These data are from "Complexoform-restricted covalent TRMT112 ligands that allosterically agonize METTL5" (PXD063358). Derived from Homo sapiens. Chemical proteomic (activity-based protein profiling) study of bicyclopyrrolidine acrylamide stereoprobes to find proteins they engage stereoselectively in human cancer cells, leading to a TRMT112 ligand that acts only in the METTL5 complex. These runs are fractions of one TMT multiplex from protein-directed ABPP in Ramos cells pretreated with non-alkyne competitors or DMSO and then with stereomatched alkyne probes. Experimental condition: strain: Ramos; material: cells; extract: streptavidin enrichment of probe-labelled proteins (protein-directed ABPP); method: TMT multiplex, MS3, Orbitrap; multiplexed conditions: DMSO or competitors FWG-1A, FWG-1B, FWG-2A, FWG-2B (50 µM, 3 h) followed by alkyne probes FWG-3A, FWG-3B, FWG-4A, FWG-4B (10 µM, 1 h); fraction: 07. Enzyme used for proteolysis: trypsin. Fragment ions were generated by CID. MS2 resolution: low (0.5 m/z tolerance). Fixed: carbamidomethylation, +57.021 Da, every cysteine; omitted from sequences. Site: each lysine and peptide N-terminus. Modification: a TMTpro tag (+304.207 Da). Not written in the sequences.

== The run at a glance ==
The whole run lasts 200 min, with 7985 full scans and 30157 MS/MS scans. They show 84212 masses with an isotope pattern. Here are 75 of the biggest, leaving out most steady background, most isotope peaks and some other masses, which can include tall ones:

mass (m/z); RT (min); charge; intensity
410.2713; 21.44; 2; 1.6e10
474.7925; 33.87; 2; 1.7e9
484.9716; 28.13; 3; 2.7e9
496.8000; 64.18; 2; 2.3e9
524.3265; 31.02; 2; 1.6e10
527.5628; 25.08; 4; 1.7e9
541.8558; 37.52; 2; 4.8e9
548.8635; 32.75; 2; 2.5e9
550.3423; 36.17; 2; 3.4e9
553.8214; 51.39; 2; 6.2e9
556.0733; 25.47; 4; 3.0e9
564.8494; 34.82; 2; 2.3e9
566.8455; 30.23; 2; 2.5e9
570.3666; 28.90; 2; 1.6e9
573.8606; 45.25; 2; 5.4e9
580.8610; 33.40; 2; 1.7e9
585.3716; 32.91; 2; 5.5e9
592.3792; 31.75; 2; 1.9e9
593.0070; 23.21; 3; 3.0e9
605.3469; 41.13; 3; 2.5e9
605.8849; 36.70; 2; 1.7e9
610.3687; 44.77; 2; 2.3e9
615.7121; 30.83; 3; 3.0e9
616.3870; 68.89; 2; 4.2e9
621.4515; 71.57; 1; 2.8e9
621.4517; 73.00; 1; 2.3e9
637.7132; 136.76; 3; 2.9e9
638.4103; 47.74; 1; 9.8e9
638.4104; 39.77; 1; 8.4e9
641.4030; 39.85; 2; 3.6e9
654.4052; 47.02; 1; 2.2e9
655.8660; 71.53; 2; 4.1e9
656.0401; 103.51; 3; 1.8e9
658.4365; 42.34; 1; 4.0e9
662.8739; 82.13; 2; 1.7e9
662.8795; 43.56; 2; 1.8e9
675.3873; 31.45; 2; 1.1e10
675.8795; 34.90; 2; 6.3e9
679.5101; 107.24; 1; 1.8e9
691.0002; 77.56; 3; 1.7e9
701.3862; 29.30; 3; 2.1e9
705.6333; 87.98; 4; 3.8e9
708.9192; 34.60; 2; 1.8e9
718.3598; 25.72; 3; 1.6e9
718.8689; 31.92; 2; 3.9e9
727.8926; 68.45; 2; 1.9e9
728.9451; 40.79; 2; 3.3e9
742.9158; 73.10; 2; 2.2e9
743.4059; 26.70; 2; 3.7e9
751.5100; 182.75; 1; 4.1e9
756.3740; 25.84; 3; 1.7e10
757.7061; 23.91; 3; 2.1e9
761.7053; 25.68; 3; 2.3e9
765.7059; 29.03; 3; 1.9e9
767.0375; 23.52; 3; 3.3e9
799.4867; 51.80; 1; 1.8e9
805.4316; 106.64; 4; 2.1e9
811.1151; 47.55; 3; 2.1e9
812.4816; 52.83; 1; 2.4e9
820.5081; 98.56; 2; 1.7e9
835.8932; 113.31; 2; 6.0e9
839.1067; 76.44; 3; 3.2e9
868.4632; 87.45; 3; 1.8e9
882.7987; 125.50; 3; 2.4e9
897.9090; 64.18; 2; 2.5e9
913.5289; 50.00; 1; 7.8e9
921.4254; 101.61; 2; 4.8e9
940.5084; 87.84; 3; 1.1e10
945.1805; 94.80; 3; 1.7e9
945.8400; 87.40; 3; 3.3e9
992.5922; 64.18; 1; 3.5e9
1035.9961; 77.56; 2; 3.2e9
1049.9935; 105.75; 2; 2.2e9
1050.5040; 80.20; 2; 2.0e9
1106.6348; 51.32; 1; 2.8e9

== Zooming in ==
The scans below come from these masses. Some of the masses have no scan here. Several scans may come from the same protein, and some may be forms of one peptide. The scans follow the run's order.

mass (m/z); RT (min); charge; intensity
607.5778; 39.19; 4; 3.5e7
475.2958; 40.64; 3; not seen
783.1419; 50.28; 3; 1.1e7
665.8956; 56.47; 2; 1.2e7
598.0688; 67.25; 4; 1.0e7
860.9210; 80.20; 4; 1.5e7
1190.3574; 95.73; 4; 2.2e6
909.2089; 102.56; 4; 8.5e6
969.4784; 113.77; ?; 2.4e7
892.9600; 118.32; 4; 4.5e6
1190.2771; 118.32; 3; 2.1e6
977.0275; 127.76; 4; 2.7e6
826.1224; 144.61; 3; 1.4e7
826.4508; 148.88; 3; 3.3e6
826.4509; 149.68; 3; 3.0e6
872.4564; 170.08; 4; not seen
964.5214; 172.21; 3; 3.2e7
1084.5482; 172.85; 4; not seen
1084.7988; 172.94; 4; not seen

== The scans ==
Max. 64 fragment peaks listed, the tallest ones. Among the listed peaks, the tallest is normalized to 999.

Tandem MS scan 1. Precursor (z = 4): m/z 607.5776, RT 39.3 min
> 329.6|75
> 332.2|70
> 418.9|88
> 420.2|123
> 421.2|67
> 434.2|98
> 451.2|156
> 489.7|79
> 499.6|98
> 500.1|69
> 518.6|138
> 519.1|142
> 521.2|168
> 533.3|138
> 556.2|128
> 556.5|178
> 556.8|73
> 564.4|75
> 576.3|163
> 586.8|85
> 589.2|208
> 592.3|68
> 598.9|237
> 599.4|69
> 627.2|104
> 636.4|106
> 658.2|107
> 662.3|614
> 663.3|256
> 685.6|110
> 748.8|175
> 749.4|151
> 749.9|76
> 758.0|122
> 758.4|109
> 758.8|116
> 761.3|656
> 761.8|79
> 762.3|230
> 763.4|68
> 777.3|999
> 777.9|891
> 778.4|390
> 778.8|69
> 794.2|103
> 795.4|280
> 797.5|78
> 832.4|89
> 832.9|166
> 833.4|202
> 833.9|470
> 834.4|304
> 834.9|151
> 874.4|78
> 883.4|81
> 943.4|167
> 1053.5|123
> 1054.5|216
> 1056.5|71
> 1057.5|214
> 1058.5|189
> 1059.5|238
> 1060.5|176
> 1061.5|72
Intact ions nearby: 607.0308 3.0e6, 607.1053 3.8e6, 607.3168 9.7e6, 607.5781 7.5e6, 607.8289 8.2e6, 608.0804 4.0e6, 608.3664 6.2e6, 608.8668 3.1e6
Explained peaks: {"y5(2+)": 329.6, "y3 or b1": 434.2, "y4": 521.2, "b2": 533.3, "y12(3+)": 556.5, "y5": 658.2, "b3": 662.3, "b3 13C": 663.3, "y10(2+)": 748.8, "b4": 761.3, "y11(2+)": 777.3, "y12(2+)": 833.9, "b5": 874.4, "y13(2+)": 883.4, "b8": 1059.5, "b8 13C": 1060.5}
Call: EVEVIGGADKYHSVCR - 99%

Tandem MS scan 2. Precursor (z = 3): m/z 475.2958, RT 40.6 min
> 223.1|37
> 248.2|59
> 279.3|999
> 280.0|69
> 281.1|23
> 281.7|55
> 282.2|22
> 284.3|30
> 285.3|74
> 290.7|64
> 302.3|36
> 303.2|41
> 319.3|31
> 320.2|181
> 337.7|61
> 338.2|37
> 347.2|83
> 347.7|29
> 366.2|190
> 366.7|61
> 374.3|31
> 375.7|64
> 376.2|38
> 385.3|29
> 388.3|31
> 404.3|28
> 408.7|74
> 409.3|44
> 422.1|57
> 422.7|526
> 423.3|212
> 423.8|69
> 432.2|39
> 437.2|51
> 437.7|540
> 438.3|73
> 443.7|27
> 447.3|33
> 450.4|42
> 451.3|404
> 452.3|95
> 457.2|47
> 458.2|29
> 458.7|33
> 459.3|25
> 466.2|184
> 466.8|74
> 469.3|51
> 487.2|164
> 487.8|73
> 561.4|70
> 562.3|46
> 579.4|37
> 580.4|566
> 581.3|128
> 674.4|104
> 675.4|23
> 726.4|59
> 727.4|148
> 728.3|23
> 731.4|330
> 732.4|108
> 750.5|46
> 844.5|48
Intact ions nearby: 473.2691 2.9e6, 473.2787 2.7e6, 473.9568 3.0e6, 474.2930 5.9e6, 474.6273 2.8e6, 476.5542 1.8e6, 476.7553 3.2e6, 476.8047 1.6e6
Explained peaks: {"y3(2+)": 347.2, "b4(2+)": 366.2, "y4(2+)": 375.7, "b5(2+)": 422.7, "y1": 451.3, "y1 13C": 452.3, "b6(2+) or y6-H2O(2+)": 487.2, "b2": 561.4, "y2": 580.4, "y2 13C": 581.3, "b3": 674.4, "b4": 731.4, "b4 13C": 732.4, "y4": 750.5, "b5": 844.5}
Call: QQLGIEK - 95%

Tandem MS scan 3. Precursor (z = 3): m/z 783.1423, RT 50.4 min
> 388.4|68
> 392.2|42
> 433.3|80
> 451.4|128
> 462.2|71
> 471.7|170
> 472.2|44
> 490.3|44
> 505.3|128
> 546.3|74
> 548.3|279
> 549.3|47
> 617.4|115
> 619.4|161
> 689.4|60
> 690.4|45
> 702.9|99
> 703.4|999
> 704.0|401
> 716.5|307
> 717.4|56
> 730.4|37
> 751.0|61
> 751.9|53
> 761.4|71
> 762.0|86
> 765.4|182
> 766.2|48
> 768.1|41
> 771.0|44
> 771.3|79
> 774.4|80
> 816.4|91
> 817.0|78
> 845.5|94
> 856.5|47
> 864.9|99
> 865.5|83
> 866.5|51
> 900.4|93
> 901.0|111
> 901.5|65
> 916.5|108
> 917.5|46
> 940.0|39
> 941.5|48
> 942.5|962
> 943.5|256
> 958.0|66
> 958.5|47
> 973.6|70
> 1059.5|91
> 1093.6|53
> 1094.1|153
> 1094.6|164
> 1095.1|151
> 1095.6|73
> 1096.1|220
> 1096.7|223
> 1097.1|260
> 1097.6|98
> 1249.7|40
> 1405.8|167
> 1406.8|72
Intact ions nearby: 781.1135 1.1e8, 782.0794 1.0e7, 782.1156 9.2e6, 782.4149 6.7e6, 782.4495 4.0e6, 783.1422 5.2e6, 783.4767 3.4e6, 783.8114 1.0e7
Explained peaks: {"b1": 433.3, "y1": 451.4, "y6(2+)": 471.7, "b2": 546.3, "y2": 548.3, "y2 13C": 549.3, "b3": 617.4, "y3": 619.4, "b8(2+)": 703.4, "y8(2+) or b4": 716.5, "y4-H2O": 730.4, "y10(2+)": 816.4, "y5": 845.5, "b11(2+)": 864.9, "b12(2+)": 901.0, "b6": 916.5, "b6 13C": 917.5, "b13-H2O(2+)": 940.0, "y6": 942.5, "y6 13C": 943.5, "y13(2+)": 958.0, "b7": 973.6, "b8": 1405.8, "b8 13C": 1406.8}
Call: QLAVAEGKPPEAPK - 99%

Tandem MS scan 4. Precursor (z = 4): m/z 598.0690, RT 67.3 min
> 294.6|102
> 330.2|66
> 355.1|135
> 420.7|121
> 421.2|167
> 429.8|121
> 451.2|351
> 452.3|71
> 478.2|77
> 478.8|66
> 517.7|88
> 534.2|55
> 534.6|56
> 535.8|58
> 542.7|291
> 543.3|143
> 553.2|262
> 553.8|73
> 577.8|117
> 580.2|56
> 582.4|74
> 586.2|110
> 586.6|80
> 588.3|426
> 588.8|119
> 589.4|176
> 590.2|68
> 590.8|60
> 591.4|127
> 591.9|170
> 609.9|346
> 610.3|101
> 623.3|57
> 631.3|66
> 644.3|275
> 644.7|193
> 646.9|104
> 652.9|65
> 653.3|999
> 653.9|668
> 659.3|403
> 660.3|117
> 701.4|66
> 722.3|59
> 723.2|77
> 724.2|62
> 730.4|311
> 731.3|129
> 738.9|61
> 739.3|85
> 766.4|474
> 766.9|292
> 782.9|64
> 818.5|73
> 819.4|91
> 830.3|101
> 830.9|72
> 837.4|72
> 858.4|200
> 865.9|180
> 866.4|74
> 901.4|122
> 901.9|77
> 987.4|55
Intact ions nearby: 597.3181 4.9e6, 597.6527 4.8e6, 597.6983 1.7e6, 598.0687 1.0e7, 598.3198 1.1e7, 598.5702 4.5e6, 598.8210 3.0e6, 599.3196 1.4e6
Explained peaks: {"y4(2+)": 294.6, "y5(2+)": 330.2, "y7(2+)": 429.8, "y3": 451.2, "y3 13C": 452.3, "b6(2+)": 517.7, "y9(2+)": 542.7, "b7(2+)": 553.2, "y10(2+)": 586.2, "y4": 588.3, "b2-NH3": 591.4, "b8(2+)": 609.9, "b9(2+)": 653.3, "y5": 659.3, "y5 13C": 660.3, "y6": 730.4, "y6 13C": 731.3, "b17(3+)": 739.3, "b11(2+)": 766.4, "b12(2+)": 830.3, "y7": 858.4, "b13(2+)": 865.9, "b14(2+)": 901.4, "y8": 987.4}
Call: RFPEAEALSPEQAAHYLR - 99%

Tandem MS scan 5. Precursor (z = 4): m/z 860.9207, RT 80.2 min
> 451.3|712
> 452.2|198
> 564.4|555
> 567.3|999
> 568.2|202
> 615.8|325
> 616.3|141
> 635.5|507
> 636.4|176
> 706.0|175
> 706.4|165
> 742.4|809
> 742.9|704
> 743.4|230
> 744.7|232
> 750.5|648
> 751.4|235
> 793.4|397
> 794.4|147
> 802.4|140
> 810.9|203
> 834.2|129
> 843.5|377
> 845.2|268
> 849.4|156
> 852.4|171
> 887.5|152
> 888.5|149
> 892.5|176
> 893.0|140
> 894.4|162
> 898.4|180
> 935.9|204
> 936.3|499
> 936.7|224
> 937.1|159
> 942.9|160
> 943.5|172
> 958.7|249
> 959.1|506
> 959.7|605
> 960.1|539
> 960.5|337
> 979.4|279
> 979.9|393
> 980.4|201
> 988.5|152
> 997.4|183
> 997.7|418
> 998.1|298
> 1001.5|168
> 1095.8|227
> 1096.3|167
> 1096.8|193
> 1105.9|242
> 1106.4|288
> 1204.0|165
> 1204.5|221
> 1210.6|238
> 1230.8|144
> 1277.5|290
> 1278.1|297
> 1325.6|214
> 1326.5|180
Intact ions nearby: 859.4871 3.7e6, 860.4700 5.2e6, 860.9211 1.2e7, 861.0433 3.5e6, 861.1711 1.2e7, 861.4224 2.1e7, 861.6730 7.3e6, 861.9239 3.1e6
Explained peaks: {"y1": 451.3, "y2": 564.4, "b2": 567.3, "b2 13C": 568.2, "y8(2+)": 615.8, "y3": 635.5, "y11(2+)": 742.4, "y17(3+)": 744.7, "y4": 750.5, "y4 13C": 751.4, "b4": 793.4, "b4 13C": 794.4, "y12(2+)": 810.9, "y5": 887.5, "y13(2+)": 892.5, "b5": 894.4, "b22(3+)": 936.3, "y14(2+)": 943.5, "y23(3+)": 959.1, "b23(3+)": 960.1, "b14(2+)": 979.9, "b17(2+)": 1105.9, "b19(2+)": 1204.0, "b8": 1210.6, "y8": 1230.8, "b20(2+)": 1278.1, "b9": 1325.6, "b9 13C": 1326.5}
Call: FDPETNSDDACTYHPGVPVFHDALK - 99%

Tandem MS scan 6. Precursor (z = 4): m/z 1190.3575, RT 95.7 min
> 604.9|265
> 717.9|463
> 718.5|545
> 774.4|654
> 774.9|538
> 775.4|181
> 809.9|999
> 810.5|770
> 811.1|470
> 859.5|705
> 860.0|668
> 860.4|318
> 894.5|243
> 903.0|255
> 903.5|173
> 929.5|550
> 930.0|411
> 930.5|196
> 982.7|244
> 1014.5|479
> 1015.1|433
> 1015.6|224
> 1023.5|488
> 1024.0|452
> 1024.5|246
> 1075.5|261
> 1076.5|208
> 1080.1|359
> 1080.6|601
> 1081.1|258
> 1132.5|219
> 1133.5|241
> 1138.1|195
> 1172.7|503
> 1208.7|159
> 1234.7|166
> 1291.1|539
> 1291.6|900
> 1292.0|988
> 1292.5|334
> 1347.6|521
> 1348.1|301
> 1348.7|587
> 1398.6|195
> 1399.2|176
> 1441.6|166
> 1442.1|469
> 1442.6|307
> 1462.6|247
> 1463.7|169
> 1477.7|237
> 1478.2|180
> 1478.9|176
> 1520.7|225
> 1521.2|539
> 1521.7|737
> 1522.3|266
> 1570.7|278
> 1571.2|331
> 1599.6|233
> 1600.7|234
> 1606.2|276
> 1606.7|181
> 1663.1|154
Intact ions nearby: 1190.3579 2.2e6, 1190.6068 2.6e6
Explained peaks: {"b5(2+)": 604.9, "b7(2+)": 717.9, "b8(2+)": 774.4, "b9(2+)": 809.9, "b10(2+)": 859.5, "b11(2+)": 903.0, "y28(3+)": 1014.5, "y9": 1075.5, "y9 13C": 1076.5, "y10": 1132.5, "b16(2+) or b26(3+)": 1138.1, "b5": 1208.7, "y23(2+)": 1291.6, "y12": 1347.6, "y24(2+)": 1348.1, "y25(2+)": 1398.6, "y26(2+)": 1442.1, "y13": 1462.6, "y13 13C": 1463.7, "y27(2+) or b22-H2O(2+)": 1477.7, "y28(2+)": 1521.2, "y14": 1599.6, "y14 13C": 1600.7, "y30(2+)": 1606.2}
Call: VKEENPEIAVSASTIPEQIQSLSVHDSQGPPNANEDYR selected as M+1 - 75% or VKEENPEIAVSASTIPEQIQSLSVHDSQGPPNAN[Deamidated]EDYR - 5% or VKEENPEIAVSASTIPEQIQSLSVHDSQGPPN[Deamidated]ANEDYR - 5% or other - 15%
Either deamidation, or the instrument picked a heavier isotope.

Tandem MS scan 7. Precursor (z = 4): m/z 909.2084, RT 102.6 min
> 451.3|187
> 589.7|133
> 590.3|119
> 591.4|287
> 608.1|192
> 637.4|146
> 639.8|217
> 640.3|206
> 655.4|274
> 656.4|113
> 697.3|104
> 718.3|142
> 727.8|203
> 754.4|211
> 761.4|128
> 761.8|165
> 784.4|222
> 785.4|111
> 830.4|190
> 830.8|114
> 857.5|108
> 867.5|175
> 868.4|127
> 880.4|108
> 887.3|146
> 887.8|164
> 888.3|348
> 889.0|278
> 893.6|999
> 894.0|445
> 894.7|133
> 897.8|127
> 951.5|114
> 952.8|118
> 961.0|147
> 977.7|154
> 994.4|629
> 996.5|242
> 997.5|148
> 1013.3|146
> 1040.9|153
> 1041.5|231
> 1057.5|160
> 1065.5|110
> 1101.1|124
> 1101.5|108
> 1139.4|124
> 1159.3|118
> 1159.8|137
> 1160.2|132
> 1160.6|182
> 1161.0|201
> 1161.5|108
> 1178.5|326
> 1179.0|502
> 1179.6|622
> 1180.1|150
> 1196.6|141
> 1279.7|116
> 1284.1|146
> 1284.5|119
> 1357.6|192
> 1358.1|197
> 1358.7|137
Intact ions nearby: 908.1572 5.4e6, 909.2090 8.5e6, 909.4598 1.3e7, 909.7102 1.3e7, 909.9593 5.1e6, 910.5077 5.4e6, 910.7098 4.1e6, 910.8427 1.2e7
Explained peaks: {"y1": 451.3, "y7(2+)": 591.4, "y3": 655.4, "y3 13C": 656.4, "b3": 697.3, "b4": 754.4, "y11(2+)": 761.4, "y4": 784.4, "y4 13C": 785.4, "b5": 867.5, "y14(2+) or y22(3+)": 961.0, "b6": 996.5, "b6 13C": 997.5, "y15(2+)": 1041.5, "b15(2+)": 1057.5, "b7-H2O": 1065.5, "b18(2+)": 1179.0, "b8-NH3": 1179.6, "b8": 1196.6, "b20(2+)": 1284.1}
Call: TYQGLESLEEVCVYHSGVPIFHEGM[Oxidation]K - 99%

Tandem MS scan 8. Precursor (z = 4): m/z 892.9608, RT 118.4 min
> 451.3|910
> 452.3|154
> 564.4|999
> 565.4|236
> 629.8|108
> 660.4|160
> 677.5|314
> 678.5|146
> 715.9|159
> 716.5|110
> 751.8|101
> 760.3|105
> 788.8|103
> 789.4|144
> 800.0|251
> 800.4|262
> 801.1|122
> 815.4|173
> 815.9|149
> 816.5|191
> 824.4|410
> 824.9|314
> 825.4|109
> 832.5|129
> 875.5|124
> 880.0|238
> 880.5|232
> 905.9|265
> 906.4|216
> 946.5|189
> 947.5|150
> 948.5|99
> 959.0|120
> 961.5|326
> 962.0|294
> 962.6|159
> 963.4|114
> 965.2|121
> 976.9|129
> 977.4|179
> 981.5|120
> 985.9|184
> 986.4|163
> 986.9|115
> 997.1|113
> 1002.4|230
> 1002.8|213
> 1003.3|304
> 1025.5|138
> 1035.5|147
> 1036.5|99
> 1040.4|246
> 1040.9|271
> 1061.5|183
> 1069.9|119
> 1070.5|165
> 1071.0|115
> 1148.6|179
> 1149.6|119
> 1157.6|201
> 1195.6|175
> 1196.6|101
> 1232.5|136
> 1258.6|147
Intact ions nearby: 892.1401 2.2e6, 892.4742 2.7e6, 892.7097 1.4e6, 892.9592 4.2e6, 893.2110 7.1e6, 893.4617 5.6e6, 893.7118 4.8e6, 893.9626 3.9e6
Explained peaks: {"y1": 451.3, "y1 13C": 452.3, "y2": 564.4, "y2 13C": 565.4, "b3": 660.4, "y3": 677.5, "y3 13C": 678.5, "y10(2+)": 715.9, "b14(2+)": 788.8, "y12(2+)": 800.0, "b15(2+)": 824.4, "b5": 832.5, "y13(2+)": 880.0, "b16(2+)": 905.9, "b7": 946.5, "y14(2+)": 961.5, "b17(2+)": 985.9, "y15(2+)": 997.1, "b19(2+)": 1069.9, "b9": 1157.6, "b10": 1258.6}
Call: LLEGDGGPNTGGM[Oxidation]GAYCPAPQVSNDLLLK - 99%

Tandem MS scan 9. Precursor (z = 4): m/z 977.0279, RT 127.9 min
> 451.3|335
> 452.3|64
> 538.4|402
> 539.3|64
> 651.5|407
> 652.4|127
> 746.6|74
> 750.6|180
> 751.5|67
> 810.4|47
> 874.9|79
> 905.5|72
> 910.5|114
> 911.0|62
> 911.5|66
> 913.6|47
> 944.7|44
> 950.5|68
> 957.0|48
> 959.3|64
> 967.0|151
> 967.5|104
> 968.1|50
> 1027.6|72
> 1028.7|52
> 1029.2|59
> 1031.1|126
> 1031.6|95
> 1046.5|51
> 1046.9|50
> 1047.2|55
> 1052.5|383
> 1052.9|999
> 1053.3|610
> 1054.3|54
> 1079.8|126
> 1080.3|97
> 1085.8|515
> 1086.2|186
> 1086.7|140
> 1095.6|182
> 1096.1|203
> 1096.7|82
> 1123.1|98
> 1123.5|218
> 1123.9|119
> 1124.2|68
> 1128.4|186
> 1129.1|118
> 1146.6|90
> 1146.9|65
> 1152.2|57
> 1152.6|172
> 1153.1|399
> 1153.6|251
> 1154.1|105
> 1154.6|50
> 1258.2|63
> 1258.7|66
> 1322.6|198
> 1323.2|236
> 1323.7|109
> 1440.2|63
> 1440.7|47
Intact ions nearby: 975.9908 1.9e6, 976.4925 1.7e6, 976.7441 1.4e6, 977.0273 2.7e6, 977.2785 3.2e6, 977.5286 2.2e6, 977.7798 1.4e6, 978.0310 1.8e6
Explained peaks: {"y1": 451.3, "y1 13C": 452.3, "y2": 538.4, "y2 13C": 539.3, "y3": 651.5, "y3 13C": 652.4, "b8(2+)": 746.6, "y4": 750.6, "y4 13C": 751.5, "b5": 905.5, "b11(2+)": 910.5, "y5": 913.6, "b6-H2O": 944.7, "b12(2+)": 967.0, "y6": 1027.6, "y6 13C": 1028.7, "b13(2+)": 1031.1, "b14(2+)": 1096.1, "b15(2+)": 1153.1, "b17(2+)": 1258.2, "b18(2+)": 1323.2}
Call: ETLQEGPKQEALQEDPLESFNYVLSK - 99%

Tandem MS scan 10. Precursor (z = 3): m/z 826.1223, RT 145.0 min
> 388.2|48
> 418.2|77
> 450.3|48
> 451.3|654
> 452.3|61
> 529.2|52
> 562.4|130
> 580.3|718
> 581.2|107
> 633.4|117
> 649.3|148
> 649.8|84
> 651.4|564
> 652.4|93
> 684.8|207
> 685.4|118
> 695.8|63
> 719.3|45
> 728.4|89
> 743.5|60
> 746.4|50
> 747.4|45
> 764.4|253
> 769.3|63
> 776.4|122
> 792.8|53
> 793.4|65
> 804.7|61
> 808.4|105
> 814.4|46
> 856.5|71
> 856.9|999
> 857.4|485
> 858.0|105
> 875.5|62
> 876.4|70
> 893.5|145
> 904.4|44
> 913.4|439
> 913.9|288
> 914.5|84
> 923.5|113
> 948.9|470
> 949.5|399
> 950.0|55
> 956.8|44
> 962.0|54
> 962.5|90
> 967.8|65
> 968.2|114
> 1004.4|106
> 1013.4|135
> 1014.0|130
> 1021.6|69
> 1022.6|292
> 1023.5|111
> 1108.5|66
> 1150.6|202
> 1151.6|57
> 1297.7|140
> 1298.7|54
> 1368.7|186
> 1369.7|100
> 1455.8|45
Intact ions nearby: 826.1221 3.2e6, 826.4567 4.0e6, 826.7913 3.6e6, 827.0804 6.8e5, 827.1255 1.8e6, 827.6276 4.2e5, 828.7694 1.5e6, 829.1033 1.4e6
Explained peaks: {"b1": 418.2, "y1": 451.3, "y1 13C": 452.3, "y2-H2O": 562.4, "y2": 580.3, "y2 13C": 581.2, "y3-H2O": 633.4, "b9(2+)": 649.3, "y3": 651.4, "y3 13C": 652.4, "b10(2+)": 684.8, "b11(2+) or y10(2+)": 728.4, "y4-H2O": 746.4, "y4": 764.4, "b5": 776.4, "b13(2+)": 856.9, "y5-H2O": 875.5, "y5-NH3": 876.4, "y5": 893.5, "b14-H2O(2+)": 904.4, "b14(2+)": 913.4, "b6": 923.5, "b15(2+)": 948.9, "b16(2+)": 1013.4, "y6": 1021.6, "b7": 1022.6, "b7 13C": 1023.5, "y7": 1108.5, "b8": 1150.6, "b8 13C": 1151.6, "b9": 1297.7, "b9 13C": 1298.7, "b10": 1368.7, "b10 13C": 1369.7, "b11": 1455.8}
Call: ITGEAFVQFASQELAEK - 99%

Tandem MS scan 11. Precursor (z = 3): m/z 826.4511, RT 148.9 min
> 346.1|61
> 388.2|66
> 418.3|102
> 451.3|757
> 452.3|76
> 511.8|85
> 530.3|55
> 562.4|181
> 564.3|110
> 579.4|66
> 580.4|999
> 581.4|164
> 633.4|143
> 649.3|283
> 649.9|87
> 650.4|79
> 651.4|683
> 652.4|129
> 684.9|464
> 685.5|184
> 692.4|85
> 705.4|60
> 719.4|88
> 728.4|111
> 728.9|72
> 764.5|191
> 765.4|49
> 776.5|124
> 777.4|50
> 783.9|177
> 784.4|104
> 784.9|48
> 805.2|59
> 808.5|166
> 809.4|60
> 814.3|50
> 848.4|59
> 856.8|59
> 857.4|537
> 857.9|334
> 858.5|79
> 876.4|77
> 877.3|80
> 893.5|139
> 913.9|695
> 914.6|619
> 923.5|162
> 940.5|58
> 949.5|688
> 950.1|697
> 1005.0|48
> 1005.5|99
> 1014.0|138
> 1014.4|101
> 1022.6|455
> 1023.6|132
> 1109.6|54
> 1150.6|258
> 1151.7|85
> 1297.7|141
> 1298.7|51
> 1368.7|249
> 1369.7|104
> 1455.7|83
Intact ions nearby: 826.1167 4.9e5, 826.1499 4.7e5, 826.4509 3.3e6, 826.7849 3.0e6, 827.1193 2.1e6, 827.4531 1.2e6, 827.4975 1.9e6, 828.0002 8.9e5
Compared with scan 10, the neutral mass is about 0.99 Da heavier. Shared peaks include scan 10's b10, b10(2+), b13(2+), y1, y2, y3, y4 and y5.
Explained peaks: {"b1": 418.3, "y1": 451.3, "y1 13C": 452.3, "y6(2+) or b7(2+)": 511.8, "y2-H2O": 562.4, "y2": 580.4, "y2 13C": 581.4, "y3-H2O": 633.4, "b9(2+)": 649.3, "y3": 651.4, "y3 13C": 652.4, "b10(2+)": 684.9, "b4": 705.4, "b11-H2O(2+) or y10-H2O(2+)": 719.4, "y10(2+) or b11(2+)": 728.4, "y4": 764.5, "y4 13C": 765.4, "b5": 776.5, "b5 13C": 777.4, "b12-H2O(2+)": 783.9, "b13-H2O(2+)": 848.4, "b13(2+)": 857.4, "y5": 893.5, "b14(2+)": 913.9, "b6": 923.5, "b15-H2O(2+)": 940.5, "b15(2+)": 949.5, "b16-H2O(2+)": 1005.0, "b16(2+)": 1014.0, "y6 or b7": 1022.6, "y7": 1109.6, "b8": 1150.6, "b8 13C": 1151.7, "b9": 1297.7, "b9 13C": 1298.7, "b10": 1368.7, "b10 13C": 1369.7, "y10 or b11": 1455.7}
Call: ITGEAFVQFASQ[Deamidated]ELAEK - 85% or other - 15%

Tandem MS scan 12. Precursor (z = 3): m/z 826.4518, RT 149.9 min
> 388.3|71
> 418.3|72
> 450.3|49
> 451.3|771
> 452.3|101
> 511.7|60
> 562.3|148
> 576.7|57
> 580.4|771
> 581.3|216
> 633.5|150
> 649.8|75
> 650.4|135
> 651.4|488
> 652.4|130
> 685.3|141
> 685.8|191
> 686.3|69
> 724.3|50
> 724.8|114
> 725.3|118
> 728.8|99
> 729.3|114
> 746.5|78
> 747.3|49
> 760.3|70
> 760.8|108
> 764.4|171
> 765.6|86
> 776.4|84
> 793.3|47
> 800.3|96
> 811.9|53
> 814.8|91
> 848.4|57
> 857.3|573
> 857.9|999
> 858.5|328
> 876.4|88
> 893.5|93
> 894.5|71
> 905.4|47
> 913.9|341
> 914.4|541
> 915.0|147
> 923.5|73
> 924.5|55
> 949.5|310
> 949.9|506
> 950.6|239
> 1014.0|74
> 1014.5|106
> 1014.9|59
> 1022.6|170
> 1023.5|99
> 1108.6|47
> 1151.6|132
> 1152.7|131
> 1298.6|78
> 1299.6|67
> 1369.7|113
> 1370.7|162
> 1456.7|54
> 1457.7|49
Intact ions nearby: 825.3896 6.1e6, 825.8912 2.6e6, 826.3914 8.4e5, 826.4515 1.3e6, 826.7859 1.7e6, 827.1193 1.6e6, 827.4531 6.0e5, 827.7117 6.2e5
The same precursor as scan 11. A modification may sit on another residue here, which would move the fragments between the two sites. Recurring here: that scan's b9(2+), b13(2+), b15(2+), y1, y2, y3, y4 and y5.
Explained peaks: {"b1": 418.3, "y1": 451.3, "y1 13C": 452.3, "y2-H2O": 562.3, "y2": 580.4, "y2 13C": 581.3, "y3-H2O": 633.5, "b9(2+)": 649.8, "y3": 651.4, "y3 13C": 652.4, "b10(2+)": 685.8, "b11(2+)": 729.3, "y4-H2O": 746.5, "y4-H2O 13C": 747.3, "y4": 764.4, "y4 13C": 765.6, "b5": 776.4, "b13-H2O(2+)": 848.4, "b13(2+)": 857.9, "y5": 893.5, "b14(2+)": 914.4, "b6": 923.5, "b6 13C": 924.5, "b15(2+)": 949.9, "b16(2+)": 1014.5, "b7": 1022.6, "b7 13C": 1023.5, "y7": 1108.6, "b8": 1151.6, "b9": 1298.6, "b9 13C": 1299.6, "b10": 1369.7, "b11": 1456.7, "b11 13C": 1457.7}
Call: ITGEAFVQ[Deamidated]FASQELAEK - 95%

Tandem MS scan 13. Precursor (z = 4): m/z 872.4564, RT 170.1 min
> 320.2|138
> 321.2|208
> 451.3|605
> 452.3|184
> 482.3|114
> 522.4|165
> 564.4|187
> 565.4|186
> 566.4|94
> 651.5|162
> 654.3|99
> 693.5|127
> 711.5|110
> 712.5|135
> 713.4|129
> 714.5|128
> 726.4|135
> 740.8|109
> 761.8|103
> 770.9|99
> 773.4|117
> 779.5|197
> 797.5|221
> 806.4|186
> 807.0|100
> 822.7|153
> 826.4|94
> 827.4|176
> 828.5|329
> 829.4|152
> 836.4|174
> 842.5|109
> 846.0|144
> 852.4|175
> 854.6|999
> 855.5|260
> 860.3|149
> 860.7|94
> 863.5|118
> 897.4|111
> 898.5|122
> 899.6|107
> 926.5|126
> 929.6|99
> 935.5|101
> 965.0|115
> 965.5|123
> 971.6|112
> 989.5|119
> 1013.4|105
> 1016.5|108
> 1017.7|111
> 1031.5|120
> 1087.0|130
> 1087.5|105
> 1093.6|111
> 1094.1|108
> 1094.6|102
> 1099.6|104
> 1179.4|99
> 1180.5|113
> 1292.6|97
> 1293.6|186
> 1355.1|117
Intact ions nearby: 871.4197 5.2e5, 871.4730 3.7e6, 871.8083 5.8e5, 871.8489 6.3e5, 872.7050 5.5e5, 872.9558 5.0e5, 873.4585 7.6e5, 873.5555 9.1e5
Explained peaks: {"y1": 451.3, "y1 13C": 452.3, "y2": 522.4, "y3": 651.5, "y9(2+)": 693.5, "y4": 779.5, "b6": 929.6, "y14(2+)": 971.6, "b18(2+)": 1087.0, "b8": 1099.6}
Call: IAAQLQGIEADMLDQEAAFM[Oxidation]QIQEAK - 90%

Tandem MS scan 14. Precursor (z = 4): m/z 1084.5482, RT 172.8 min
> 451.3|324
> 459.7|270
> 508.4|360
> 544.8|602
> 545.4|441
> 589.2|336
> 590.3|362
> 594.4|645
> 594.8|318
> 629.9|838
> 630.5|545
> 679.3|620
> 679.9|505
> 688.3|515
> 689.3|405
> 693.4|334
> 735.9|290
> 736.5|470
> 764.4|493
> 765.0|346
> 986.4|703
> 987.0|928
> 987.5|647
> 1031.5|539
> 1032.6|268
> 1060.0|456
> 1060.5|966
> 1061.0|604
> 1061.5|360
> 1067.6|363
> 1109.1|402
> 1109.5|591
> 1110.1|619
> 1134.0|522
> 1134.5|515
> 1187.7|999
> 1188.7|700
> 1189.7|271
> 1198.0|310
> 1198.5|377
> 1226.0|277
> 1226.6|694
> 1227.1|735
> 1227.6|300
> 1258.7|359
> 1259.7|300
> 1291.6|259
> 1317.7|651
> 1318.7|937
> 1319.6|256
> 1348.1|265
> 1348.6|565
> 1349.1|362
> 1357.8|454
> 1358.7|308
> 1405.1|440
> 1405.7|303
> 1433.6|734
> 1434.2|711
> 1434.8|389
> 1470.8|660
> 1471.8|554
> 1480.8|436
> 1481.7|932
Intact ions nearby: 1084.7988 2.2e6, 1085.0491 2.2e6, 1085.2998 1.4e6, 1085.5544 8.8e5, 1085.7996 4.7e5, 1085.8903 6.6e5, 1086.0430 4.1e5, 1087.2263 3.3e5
Explained peaks: {"y1": 451.3, "b6(2+)": 459.7, "y2": 508.4, "b3": 590.3, "y4": 693.4, "b12(2+)": 735.9, "y5": 764.4, "b7": 1031.5, "b7 13C": 1032.6, "b19(2+)": 1109.5, "y17(2+)": 1134.0, "b9": 1187.7, "b9 13C": 1188.7, "y18(2+)": 1198.0, "y19(2+)": 1226.6, "b10": 1258.7, "b10 13C": 1259.7, "y21(2+)": 1348.6, "b11": 1357.8, "b11 13C": 1358.7, "y22(2+)": 1405.1, "y23(2+)": 1433.6, "b12": 1470.8, "b12 13C": 1471.8}
Call: DVAQEALGVAVIGIDEGQFFPDIVEFCEAM[Oxidation]ANAGK - 99%

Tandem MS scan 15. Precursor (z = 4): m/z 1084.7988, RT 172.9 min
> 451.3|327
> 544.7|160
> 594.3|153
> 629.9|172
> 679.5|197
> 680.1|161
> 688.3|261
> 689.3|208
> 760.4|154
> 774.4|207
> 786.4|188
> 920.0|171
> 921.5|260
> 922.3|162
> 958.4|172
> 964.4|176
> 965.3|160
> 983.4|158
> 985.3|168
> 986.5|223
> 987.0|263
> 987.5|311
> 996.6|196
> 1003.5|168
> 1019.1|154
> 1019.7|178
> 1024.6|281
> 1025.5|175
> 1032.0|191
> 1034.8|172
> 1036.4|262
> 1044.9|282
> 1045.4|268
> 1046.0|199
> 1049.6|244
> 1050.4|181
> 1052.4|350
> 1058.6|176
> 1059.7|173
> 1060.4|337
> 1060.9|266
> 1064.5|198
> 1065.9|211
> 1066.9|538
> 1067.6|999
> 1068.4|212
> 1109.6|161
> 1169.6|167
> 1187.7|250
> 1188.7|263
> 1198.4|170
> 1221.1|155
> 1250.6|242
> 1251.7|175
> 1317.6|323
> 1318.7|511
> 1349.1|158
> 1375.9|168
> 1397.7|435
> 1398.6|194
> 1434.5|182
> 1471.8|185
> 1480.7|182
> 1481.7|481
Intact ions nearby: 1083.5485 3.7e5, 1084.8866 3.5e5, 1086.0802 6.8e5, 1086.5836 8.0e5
Explained peaks: {"y1": 451.3, "y11(2+)": 774.4, "y15(2+)": 986.5, "y16(2+)": 1060.4, "b19(2+)": 1109.6, "b9-H2O": 1169.6, "b9": 1187.7}
Call: DVAQEALGVAVIGIDEGQFFPDIVEFCEAM[Oxidation]ANAGK selected as M+1 - 55% or other - 45%

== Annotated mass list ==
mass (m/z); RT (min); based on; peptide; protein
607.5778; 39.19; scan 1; EVEVIGGADKYHSVCR; TK1
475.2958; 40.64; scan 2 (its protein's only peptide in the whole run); QQLGIEK; MRPL44 (or a close relative) (rests on one peptide)
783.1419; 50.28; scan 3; QLAVAEGKPPEAPK; MARS1
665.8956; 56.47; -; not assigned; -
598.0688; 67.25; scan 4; RFPEAEALSPEQAAHYLR; ERCC6L
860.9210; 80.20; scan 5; FDPETNSDDACTYHPGVPVFHDALK; CHORDC1
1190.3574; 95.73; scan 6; VKEENPEIAVSASTIPEQIQSLSVHDSQGPPNANEDYR selected as M+1 (uncertain); STK39
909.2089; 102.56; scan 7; TYQGLESLEEVCVYHSGVPIFHEGM[Oxidation]K; CHORDC1
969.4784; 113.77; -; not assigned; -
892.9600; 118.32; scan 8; LLEGDGGPNTGGM[Oxidation]GAYCPAPQVSNDLLLK; GART
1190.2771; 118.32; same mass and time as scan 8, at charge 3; LLEGDGGPNTGGM[Oxidation]GAYCPAPQVSNDLLLK; GART
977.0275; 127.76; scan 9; ETLQEGPKQEALQEDPLESFNYVLSK; ERCC6L
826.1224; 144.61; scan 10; ITGEAFVQFASQELAEK; HNRNPF
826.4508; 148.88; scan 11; ITGEAFVQFASQ[Deamidated]ELAEK; HNRNPF
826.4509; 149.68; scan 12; ITGEAFVQ[Deamidated]FASQELAEK; HNRNPF
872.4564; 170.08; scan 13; IAAQLQGIEADMLDQEAAFM[Oxidation]QIQEAK; GOLGA3
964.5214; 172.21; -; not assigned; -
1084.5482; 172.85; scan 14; DVAQEALGVAVIGIDEGQFFPDIVEFCEAM[Oxidation]ANAGK; TK1
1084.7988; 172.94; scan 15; DVAQEALGVAVIGIDEGQFFPDIVEFCEAM[Oxidation]ANAGK selected as M+1 (uncertain); TK1, if the peptide is right

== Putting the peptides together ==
- Scans 1 and 14: 2 peptides of Thymidine kinase, cytosolic (TK1, P04183). These scans cover residues 83-117 and 171-186 of its 234 residues. Scan 15 may belong here too.
- Scans 4 and 9: 2 peptides of DNA excision repair protein ERCC-6-like (ERCC6L, Q2NKX8). These scans cover residues 6-23 and 846-871 of its 1250 residues.
- Scans 5 and 7: 2 peptides of Cysteine and histidine-rich domain-containing protein 1 (CHORDC1, Q9UHD1). These scans cover residues 14-38 and 165-190 of its 332 residues.